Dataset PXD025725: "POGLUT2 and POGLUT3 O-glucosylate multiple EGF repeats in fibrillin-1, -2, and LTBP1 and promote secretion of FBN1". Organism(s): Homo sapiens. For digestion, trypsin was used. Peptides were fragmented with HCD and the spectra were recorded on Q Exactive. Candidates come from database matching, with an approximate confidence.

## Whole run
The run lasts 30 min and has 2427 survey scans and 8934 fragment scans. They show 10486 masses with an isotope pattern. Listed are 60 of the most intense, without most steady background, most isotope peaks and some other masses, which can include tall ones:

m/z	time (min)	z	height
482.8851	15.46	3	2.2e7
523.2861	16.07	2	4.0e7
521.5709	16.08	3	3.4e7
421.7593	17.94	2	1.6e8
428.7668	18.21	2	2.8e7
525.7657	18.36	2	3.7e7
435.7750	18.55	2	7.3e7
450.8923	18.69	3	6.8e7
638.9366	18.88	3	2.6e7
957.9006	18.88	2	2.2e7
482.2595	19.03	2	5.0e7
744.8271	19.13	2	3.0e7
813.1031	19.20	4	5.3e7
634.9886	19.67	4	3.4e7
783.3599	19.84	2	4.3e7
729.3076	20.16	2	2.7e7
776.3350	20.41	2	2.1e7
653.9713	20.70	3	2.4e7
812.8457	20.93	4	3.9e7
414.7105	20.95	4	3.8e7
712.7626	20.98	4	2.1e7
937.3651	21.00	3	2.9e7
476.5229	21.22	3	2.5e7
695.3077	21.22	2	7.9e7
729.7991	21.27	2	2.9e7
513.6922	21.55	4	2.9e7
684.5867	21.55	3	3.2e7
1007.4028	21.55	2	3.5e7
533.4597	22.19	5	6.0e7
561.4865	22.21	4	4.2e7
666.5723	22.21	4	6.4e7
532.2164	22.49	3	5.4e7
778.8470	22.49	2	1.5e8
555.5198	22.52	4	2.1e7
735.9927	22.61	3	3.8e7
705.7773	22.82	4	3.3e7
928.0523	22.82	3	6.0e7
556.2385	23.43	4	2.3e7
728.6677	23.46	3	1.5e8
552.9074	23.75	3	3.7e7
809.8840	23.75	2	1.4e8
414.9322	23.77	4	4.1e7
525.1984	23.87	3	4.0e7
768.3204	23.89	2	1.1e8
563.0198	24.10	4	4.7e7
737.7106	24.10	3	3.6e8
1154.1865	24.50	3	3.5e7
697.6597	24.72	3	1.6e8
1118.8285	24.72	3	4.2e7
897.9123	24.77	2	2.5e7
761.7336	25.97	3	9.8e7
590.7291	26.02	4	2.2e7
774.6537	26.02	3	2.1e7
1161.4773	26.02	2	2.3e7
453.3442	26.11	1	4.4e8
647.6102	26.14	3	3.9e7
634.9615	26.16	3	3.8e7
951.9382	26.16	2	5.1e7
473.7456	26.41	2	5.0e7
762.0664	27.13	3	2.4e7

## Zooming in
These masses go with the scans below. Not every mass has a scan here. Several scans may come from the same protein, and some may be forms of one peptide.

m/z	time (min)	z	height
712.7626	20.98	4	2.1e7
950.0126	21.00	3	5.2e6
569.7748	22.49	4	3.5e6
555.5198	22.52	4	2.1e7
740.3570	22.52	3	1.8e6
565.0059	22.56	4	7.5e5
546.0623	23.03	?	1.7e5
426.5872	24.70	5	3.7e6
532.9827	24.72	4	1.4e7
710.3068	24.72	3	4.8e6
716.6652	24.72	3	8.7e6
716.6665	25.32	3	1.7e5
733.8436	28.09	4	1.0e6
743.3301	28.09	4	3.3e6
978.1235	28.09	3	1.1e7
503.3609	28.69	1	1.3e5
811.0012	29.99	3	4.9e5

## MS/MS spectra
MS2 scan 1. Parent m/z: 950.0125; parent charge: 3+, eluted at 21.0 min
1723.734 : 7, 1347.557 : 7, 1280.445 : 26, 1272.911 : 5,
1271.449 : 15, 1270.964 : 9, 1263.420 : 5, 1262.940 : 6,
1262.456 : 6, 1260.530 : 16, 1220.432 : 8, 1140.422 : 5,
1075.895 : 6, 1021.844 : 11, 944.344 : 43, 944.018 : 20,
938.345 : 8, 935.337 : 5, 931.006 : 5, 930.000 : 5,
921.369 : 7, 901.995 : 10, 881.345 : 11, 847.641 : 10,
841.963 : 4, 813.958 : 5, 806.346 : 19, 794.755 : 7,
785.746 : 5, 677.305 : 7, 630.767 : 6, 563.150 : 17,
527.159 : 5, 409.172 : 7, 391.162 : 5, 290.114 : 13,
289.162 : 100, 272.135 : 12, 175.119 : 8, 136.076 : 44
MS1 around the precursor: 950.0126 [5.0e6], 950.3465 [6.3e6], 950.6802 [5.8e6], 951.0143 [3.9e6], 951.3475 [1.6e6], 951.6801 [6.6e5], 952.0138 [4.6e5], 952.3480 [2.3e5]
Matches:
1) GSYTC(cam)EC(cam)NDGFTASPNQDEC(cam)LDNR + a calcium ion in place of two protons (+37.947 Da) (site open) (90%)
Source protein: Fibrillin-1 (FBN1, P35555)
Ion assignments: 289.16 y2, 136.08 imm Y, 944.34 prec-NH3+++, 806.35 y6, 1260.53 y10, 290.11 b3-H2O, 272.14 y2-NH3, 847.64 y21+++, 902.00 y22+++, 1270.96 y21++, 175.12 y1, 1220.43 y20++, 677.31 y5, 921.37 y7, 1723.73 y15, 1347.56 y11, 409.17 b4, 630.77 y10++, 1075.90 y18++, 931.01 y23+++, 1140.42 y19++, 391.16 b4-H2O

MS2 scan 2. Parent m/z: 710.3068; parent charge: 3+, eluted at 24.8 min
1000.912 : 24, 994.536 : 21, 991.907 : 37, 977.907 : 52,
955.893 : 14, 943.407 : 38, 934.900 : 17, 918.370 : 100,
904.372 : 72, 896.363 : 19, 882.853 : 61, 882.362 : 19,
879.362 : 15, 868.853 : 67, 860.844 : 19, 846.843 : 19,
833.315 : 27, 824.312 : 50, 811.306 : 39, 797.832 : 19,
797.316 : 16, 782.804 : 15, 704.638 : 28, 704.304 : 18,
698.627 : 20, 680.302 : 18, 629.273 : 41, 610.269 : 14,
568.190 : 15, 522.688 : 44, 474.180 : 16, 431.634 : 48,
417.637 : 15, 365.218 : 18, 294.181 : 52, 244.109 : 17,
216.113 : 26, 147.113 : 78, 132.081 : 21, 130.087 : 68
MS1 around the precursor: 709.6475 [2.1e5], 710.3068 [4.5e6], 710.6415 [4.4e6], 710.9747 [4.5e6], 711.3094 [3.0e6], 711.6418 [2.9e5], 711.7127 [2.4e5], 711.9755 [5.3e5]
Matches:
1) GWGPHC(cam)EIC(cam)PFQGTVAFK and a calcium ion in place of two protons (+37.947 Da), position not fixed by the fragments (90%)
Source protein: Fibrillin-1 (FBN1, P35555)
Ion assignments: 918.37 b16++, 147.11 y1, 130.09 y1-NH3, 882.85 b15++, 294.18 y2, 824.31 b14-H2O++, 431.63 b7++, 629.27 y16+++, 943.41 y16++, 991.91 b17++, 704.64 prec-NH3+++, 833.32 b14++, 216.11 a2, 994.54 y9, 797.83 y13++, 365.22 y3, 704.30 prec-H2O+++, 934.90 y16-NH3++, 244.11 b2, 568.19 b9++, 610.27 y15+++

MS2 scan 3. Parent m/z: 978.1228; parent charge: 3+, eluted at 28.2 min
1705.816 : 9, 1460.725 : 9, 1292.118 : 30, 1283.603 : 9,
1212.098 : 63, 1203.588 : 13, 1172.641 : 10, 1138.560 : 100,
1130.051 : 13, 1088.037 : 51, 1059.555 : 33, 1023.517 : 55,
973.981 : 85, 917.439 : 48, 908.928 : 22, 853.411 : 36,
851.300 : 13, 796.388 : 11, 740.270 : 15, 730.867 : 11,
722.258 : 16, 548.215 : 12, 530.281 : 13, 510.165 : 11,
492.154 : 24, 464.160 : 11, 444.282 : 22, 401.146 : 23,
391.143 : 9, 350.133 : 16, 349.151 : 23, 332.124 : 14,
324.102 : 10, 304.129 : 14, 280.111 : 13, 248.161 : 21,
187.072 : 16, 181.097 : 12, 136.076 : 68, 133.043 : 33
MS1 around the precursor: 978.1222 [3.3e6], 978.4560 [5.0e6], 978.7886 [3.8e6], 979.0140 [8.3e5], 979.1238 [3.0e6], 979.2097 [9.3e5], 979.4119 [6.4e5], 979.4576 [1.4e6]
Matches:
1) EGYC(cam)FTEVLQNMC(cam)QIGSSNRNPVTK (99%)
Source protein: Fibrillin-1 (FBN1, P35555)
Ion assignments: 1138.56 y20++, 973.98 y17++, 136.08 imm Y, 1212.10 y21++, 1023.52 y18++, 1088.04 y19++, 917.44 y16++, 853.41 y15++, 1059.56 y10, 133.04 imm C(cam), 1292.12 y22++, 492.15 b4-H2O, 908.93 y16-NH3++, 444.28 y4, 248.16 y2, 187.07 b2, 350.13 b3, 740.27 b6-H2O, 332.12 b3-H2O, 1203.59 y21-NH3++, 530.28 y10++, 1130.05 y20-NH3++, 510.17 b4, 730.87 y13++, 796.39 y14++, 324.10 internal YC(cam), 1172.64 y11, 1460.73 y13, 1283.60 y22-NH3++, 1705.82 y15

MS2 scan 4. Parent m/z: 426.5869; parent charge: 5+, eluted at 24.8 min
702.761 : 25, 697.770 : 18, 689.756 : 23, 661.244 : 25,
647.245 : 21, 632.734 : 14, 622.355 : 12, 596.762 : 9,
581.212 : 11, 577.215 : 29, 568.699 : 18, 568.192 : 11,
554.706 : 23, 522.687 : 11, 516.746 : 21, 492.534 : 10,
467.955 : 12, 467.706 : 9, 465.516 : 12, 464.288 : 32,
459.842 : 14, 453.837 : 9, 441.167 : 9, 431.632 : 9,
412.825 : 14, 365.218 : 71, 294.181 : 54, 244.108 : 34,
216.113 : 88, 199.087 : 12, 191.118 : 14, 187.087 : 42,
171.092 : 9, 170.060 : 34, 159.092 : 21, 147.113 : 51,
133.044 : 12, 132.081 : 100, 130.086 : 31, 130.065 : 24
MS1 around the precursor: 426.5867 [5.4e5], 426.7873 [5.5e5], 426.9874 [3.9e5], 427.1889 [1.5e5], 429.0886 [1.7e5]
Matches:
1) GWGPHC(cam)EIC(cam)PFQGTVAFK + a calcium ion in place of two protons (+37.947 Da) (site open) (40%)
Source protein: Fibrillin-1 (FBN1, P35555), if the peptide is right
Ion assignments: 216.11 a2, 365.22 y3, 294.18 y2, 147.11 y1, 244.11 b2, 464.29 y4, 130.09 y1-NH3, 159.09 imm W, 622.36 y6, 133.04 imm C(cam), 568.19 b9++, 431.63 b7++

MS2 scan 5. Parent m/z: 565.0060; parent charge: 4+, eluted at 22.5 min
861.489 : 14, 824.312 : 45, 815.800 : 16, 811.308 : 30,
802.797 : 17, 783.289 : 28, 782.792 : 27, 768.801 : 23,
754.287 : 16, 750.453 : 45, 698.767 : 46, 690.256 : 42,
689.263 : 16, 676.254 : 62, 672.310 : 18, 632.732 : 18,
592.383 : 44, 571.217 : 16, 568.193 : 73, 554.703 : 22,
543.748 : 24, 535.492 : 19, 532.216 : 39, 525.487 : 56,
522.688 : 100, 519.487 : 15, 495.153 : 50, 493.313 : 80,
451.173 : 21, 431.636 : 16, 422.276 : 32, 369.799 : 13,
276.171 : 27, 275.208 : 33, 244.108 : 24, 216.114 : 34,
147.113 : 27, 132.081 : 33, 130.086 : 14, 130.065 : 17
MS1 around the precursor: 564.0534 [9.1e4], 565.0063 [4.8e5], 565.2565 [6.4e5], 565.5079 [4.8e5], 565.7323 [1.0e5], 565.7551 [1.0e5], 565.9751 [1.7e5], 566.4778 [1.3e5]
Relative to scan 2, this peptide measures about 128.10 Da heavier. Recurring here: that scan's b2, b7++, b9++ and y1. Shifted by that mass: that scan's y2 to 422.28 (y3 here), y3 to 493.31 (y4 here).
Matches:
1) GWGPHC(cam)EIC(cam)PFQGTVAFKK with a calcium ion in place of two protons (+37.947 Da) (unlocalised) (90%)
Source protein: Fibrillin-1 (FBN1, P35555)
Ion assignments: 493.31 y4, 568.19 b9++, 824.31 b14-H2O++, 750.45 y7, 592.38 y5, 690.26 b11++, 216.11 a2, 275.21 y2, 422.28 y3, 783.29 b13++ 13C, 147.11 y1, 276.17 internal FK, 782.79 b13++, 244.11 b2, 754.29 b12++, 431.64 b7++, 130.09 y1-NH3, 861.49 y8-NH3

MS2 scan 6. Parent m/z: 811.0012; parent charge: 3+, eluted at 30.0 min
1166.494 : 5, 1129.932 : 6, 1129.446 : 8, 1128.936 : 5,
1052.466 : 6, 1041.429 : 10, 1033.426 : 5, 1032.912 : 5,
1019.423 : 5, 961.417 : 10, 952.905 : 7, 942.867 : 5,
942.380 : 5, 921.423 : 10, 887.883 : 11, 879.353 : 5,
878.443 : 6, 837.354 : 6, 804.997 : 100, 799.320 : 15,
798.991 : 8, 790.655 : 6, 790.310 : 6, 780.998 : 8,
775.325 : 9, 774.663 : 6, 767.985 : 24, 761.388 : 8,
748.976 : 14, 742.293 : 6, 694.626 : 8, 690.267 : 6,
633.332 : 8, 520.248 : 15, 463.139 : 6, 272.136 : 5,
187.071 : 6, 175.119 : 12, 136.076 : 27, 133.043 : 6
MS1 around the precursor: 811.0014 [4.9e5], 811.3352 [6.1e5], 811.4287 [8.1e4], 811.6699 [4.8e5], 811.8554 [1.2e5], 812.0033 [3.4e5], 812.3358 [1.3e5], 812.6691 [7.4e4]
Against scan 3, the neutral mass is about 501.36 Da lighter. The peaks in common include scan 3's b2. Shifted by that mass, divided by the ion's charge: that scan's y19++ to 837.35 (y14++ here), y20++ to 887.88 (y15++ here), y21++ to 961.42 (y16++ here), y22++ to 1041.43 (y17++ here).
Matches:
1) EGYC(cam)FTEVLQNMC(cam)QIGSSNR + a potassium ion in place of a proton (+37.956 Da) (site open) (90%)
Source protein: Fibrillin-1 (FBN1, P35555)
Ion assignments: 805.00 prec-H2O+++, 136.08 imm Y, 767.99 y19+++, 520.25 y5, 748.98 y18+++, 175.12 y1, 887.88 y15++, 961.42 y16++, 1041.43 y17++, 921.42 y8, 633.33 y6, 761.39 y7, 694.63 y17+++, 952.91 y16-NH3++, 187.07 b2, 1052.47 y9, 133.04 imm C(cam), 837.35 y14++, 1166.49 y10, 272.14 y2-NH3, 1032.91 y17-NH3++

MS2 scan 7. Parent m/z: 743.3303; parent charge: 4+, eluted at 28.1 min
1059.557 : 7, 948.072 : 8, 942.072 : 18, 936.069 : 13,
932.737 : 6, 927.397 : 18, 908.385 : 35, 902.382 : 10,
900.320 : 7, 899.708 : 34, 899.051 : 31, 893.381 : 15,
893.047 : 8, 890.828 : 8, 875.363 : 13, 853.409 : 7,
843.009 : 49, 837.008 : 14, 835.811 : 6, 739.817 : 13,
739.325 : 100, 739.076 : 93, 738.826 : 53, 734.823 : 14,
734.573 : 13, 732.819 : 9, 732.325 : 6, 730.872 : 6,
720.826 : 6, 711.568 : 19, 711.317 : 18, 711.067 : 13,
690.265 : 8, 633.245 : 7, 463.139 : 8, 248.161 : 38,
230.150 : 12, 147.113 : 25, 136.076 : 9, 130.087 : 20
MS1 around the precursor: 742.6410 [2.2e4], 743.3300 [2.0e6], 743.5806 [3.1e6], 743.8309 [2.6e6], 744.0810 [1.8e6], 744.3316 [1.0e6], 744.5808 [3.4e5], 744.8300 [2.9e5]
Matches:
1) EGYC(cam)FTEVLQNMC(cam)QIGSSNRNPVTK, carrying a potassium ion in place of a proton (+37.956 Da) at an undetermined site (40%)
Source protein: Fibrillin-1 (FBN1, P35555), if the peptide is right
Ion assignments: 739.33 prec-NH3++++ 13C, 739.08 prec-NH3++++, 738.83 prec-H2O++++, 248.16 y2, 147.11 y1, 130.09 y1-NH3, 711.57 y24++++ 13C2, 711.32 y24++++ 13C, 711.07 y24++++, 230.15 y2-H2O, 136.08 imm Y, 853.41 y15++, 1059.56 y10, 730.87 y13++

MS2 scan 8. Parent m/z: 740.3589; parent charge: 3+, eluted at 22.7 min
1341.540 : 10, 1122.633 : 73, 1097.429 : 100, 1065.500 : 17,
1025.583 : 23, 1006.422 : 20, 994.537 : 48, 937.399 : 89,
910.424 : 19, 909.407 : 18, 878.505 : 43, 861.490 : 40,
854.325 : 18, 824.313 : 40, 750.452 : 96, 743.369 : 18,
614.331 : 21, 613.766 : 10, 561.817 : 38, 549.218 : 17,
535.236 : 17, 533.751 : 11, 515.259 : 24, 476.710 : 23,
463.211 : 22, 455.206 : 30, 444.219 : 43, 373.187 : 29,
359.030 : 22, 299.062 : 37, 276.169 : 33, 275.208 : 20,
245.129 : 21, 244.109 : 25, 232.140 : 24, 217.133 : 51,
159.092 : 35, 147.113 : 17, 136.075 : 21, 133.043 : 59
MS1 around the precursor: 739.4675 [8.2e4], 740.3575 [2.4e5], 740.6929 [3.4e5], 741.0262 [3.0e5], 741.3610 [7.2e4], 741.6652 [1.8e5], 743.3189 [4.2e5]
Relative to scan 5, this peptide measures about 37.94 Da lighter. Shared peaks include scan 5's b2, y1, y2 and y7. Moved by the same mass, divided by the ion's charge: scan 5's b9++ to 549.22.
Matches:
1) GWGPHC(cam)EIC(cam)PFQGTVAFKK (99%)
Source protein: Fibrillin-1 (FBN1, P35555)
Ion assignments: 1097.43 b9, 750.45 y7, 937.40 b8, 1122.63 y10, 133.04 imm C(cam), 217.13 internal PF-CO, 878.51 y8, 824.31 b7, 861.49 y8-NH3, 561.82 y10++, 159.09 imm W, 276.17 internal FK, 373.19 internal PFQ, 244.11 b2, 1025.58 y9, 245.13 internal PF, 275.21 y2, 909.41 a8, 147.11 y1, 549.22 b9++, 535.24 b5, 1341.54 b11

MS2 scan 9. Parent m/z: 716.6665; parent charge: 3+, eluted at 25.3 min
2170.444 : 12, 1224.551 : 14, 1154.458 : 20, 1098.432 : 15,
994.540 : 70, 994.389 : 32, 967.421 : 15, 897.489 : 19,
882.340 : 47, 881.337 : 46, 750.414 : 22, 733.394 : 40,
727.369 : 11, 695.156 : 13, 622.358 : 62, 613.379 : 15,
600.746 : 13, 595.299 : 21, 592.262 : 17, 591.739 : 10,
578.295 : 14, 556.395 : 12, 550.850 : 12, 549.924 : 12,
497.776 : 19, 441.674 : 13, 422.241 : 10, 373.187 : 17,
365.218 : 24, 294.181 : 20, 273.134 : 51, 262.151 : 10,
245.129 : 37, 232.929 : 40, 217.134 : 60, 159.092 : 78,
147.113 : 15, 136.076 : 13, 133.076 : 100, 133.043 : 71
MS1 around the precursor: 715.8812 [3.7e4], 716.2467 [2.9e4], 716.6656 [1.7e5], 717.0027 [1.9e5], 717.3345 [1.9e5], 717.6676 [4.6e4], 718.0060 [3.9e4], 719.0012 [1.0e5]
Relative to scan 2, this peptide measures about 19.08 Da heavier. Recurring here: that scan's y1, y2, y3 and y9.
Matches:
1) (cam)-GWGPHC(cam)EIC(cam)PFQGTVAFK (65%)
2) GWGPH(cam)C(cam)EIC(cam)PFQGTVAFK (10%)
The site of the modification is ambiguous.
Source protein: Fibrillin-1 (FBN1, P35555), if the peptide is right
Ion assignments (first sequence): 159.09 imm W, 133.04 imm C(cam), 994.54 y9, 622.36 y6, 217.13 internal PF-CO, 273.13 a2, 882.34 b7 13C, 881.34 b7, 733.39 y7-NH3, 245.13 internal PF, 365.22 y3, 750.41 y7, 1154.46 b9, 294.18 y2, 897.49 y8, 497.78 y9++, 592.26 b5, 373.19 internal PFQ, 147.11 y1

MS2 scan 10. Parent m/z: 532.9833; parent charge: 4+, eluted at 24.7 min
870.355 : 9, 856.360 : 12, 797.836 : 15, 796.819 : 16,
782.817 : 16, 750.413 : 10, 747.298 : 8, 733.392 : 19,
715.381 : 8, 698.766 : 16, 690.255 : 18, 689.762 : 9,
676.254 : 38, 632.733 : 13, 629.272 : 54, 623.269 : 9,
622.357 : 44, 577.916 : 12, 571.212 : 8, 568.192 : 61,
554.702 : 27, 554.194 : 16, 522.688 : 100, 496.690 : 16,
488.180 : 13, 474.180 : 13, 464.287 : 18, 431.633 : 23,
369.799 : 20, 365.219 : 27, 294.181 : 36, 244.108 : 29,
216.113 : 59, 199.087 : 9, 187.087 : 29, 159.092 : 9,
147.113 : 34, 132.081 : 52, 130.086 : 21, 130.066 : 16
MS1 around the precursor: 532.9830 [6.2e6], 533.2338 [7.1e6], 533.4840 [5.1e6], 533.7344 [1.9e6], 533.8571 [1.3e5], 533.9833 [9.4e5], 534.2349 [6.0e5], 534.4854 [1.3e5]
Same neutral mass as scan 2, in a different charge state and at about the same time. The peaks in common include that scan's b2, b7++, b9++, y1, y2, y3, y13++ and y16+++.
Matches:
1) GWGPHC(cam)EIC(cam)PFQGTVAFK and a calcium ion in place of two protons (+37.947 Da), position not fixed by the fragments (90%)
Source protein: Fibrillin-1 (FBN1, P35555)
Ion assignments: 568.19 b9++, 216.11 a2, 629.27 y16+++, 622.36 y6, 294.18 y2, 147.11 y1, 244.11 b2, 365.22 y3, 431.63 b7++, 130.09 y1-NH3, 733.39 y7-NH3, 464.29 y4, 690.26 b11++, 797.84 y13++, 488.18 b8++, 577.92 y14+++, 750.41 y7, 159.09 imm W

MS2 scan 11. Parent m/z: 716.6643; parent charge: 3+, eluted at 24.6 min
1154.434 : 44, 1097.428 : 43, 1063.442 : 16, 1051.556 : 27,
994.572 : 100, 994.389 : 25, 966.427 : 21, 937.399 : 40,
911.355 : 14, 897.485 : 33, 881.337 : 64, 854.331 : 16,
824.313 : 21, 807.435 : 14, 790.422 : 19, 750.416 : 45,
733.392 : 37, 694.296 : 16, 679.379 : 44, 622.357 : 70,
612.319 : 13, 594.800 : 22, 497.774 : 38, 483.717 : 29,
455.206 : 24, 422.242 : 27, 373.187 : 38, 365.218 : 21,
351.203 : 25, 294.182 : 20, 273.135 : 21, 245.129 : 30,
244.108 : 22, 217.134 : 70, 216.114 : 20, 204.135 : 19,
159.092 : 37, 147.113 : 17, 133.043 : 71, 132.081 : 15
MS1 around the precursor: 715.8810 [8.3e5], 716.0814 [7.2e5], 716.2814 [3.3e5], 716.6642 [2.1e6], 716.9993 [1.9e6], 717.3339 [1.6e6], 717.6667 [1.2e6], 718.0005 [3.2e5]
Matches: no confident match

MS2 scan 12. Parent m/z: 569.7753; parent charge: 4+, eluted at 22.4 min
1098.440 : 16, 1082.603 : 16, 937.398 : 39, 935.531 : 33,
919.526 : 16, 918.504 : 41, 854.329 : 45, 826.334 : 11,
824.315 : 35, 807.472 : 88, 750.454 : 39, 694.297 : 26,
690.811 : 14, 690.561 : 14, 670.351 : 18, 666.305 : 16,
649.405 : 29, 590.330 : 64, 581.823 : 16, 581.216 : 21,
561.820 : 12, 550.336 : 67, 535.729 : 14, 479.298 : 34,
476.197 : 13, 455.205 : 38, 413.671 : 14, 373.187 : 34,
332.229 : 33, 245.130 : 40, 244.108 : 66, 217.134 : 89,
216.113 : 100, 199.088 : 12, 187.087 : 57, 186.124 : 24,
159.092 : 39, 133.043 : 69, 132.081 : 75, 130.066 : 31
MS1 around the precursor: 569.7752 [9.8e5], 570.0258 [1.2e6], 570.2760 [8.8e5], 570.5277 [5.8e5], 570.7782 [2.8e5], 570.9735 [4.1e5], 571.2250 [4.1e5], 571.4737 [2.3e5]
Matches:
1) GWGPHC(cam)EIC(cam)PFQGTVAFKK(cam) (50%)
2) GWGPHC(cam)EIC(cam)PFQGTVAFK(cam)K (25%)
The site of the modification is ambiguous.
Source protein: Fibrillin-1 (FBN1, P35555), if the peptide is right
Ion assignments (first sequence): 216.11 a2, 217.13 internal PF-CO, 807.47 y7, 133.04 imm C(cam), 550.34 y4, 244.11 b2, 590.33 y10++, 918.50 y8-NH3, 245.13 internal PF, 937.40 b8, 159.09 imm W, 750.45 y6, 824.32 b7, 373.19 internal PFQ, 479.30 y3, 332.23 y2, 935.53 y8, 649.41 y5, 186.12 y1-H2O, 670.35 y11++, 1082.60 y9

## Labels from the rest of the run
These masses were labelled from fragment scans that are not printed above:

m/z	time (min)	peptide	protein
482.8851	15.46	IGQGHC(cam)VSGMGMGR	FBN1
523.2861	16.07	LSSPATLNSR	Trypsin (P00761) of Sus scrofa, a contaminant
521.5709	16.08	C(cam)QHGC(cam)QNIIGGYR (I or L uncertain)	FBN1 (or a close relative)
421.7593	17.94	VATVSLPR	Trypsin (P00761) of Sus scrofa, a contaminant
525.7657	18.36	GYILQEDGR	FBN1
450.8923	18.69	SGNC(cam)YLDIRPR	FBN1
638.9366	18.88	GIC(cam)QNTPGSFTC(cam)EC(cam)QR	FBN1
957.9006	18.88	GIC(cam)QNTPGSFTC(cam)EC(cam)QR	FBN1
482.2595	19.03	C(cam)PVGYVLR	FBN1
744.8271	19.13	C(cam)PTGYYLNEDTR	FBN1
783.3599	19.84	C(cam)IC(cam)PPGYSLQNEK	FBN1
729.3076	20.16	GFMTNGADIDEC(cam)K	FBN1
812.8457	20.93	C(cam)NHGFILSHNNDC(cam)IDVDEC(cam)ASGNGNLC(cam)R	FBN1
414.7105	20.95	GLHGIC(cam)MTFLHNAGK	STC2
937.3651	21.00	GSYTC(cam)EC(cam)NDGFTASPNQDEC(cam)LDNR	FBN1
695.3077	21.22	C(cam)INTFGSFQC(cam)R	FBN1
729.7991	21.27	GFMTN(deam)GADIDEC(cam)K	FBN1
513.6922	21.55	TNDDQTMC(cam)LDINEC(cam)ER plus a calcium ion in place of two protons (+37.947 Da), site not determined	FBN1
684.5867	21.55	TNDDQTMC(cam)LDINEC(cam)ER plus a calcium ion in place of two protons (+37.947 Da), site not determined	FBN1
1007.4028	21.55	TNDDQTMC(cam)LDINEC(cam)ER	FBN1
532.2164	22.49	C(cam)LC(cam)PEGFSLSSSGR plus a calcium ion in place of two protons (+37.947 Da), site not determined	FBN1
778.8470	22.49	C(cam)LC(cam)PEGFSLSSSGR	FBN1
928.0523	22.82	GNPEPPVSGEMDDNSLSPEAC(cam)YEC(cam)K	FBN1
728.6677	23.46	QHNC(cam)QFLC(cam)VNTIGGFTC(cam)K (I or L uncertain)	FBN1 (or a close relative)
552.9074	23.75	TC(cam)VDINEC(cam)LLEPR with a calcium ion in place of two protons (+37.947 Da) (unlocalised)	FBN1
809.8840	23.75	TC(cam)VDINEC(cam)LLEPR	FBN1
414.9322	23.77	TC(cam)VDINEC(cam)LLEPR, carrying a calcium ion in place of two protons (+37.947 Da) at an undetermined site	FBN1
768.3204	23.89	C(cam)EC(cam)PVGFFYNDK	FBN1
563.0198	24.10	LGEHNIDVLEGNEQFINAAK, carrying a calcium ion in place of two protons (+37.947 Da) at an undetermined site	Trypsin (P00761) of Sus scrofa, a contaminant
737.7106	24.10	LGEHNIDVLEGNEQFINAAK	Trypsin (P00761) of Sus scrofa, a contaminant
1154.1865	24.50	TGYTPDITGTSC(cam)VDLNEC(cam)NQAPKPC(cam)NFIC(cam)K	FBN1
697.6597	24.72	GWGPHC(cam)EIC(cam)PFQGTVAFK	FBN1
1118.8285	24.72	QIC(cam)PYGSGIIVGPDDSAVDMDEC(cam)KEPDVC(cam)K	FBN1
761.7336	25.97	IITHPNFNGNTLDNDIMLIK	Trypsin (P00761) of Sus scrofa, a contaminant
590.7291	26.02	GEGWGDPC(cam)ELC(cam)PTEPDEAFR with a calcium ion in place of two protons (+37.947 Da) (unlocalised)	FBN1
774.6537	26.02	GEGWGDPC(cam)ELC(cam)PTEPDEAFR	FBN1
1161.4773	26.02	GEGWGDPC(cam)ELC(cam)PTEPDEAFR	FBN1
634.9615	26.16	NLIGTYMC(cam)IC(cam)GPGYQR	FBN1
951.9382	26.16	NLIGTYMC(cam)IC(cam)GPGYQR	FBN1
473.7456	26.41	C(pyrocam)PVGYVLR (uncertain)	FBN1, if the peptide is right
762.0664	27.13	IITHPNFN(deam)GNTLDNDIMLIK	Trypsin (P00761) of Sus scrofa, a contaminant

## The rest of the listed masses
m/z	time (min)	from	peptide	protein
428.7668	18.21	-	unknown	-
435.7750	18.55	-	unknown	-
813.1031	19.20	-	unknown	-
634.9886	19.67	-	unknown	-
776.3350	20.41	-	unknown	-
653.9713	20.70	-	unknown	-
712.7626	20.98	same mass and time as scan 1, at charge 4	GSYTC(cam)EC(cam)NDGFTASPNQDEC(cam)LDNR and a calcium ion in place of two protons (+37.947 Da), position not fixed by the fragments	FBN1
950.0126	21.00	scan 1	GSYTC(cam)EC(cam)NDGFTASPNQDEC(cam)LDNR with a calcium ion in place of two protons (+37.947 Da); the site is not settled	FBN1
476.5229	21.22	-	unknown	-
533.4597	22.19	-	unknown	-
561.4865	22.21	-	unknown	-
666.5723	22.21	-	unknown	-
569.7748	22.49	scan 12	GWGPHC(cam)EIC(cam)PFQGTVAFKK(cam) (only a guess)	FBN1, if the peptide is right
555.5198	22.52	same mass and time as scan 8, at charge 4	GWGPHC(cam)EIC(cam)PFQGTVAFKK	FBN1
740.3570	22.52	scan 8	GWGPHC(cam)EIC(cam)PFQGTVAFKK	FBN1
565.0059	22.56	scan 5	GWGPHC(cam)EIC(cam)PFQGTVAFKK with a calcium ion in place of two protons (+37.947 Da); the site is not settled	FBN1
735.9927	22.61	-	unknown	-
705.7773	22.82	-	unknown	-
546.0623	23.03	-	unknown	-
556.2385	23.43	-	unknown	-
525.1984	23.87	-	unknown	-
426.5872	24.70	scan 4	GWGPHC(cam)EIC(cam)PFQGTVAFK with a calcium ion in place of two protons (+37.947 Da) (unlocalised) (only a guess)	FBN1, if the peptide is right
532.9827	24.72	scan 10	GWGPHC(cam)EIC(cam)PFQGTVAFK and a calcium ion in place of two protons (+37.947 Da), position not fixed by the fragments	FBN1
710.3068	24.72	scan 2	GWGPHC(cam)EIC(cam)PFQGTVAFK with a calcium ion in place of two protons (+37.947 Da); the site is not settled	FBN1
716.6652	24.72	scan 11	unknown	-
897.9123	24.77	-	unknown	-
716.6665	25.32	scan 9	(cam)-GWGPHC(cam)EIC(cam)PFQGTVAFK (uncertain)	FBN1, if the peptide is right
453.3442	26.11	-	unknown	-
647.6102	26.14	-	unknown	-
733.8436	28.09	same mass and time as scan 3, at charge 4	EGYC(cam)FTEVLQNMC(cam)QIGSSNRNPVTK	FBN1
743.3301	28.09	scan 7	EGYC(cam)FTEVLQNMC(cam)QIGSSNRNPVTK plus a potassium ion in place of a proton (+37.956 Da), site not determined (only a guess)	FBN1, if the peptide is right
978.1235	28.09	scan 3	EGYC(cam)FTEVLQNMC(cam)QIGSSNRNPVTK	FBN1
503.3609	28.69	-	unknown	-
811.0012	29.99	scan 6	EGYC(cam)FTEVLQNMC(cam)QIGSSNR and a potassium ion in place of a proton (+37.956 Da), position not fixed by the fragments	FBN1

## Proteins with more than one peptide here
- Scans 1, 2, 3, 5, 6, 8 and 10: 5 peptides of Fibrillin-1 (FBN1, P35555). These scans cover residues 2312-2360 and 2370-2388 of its 2871 residues. Scans 4, 7, 9 and 12 may belong here too.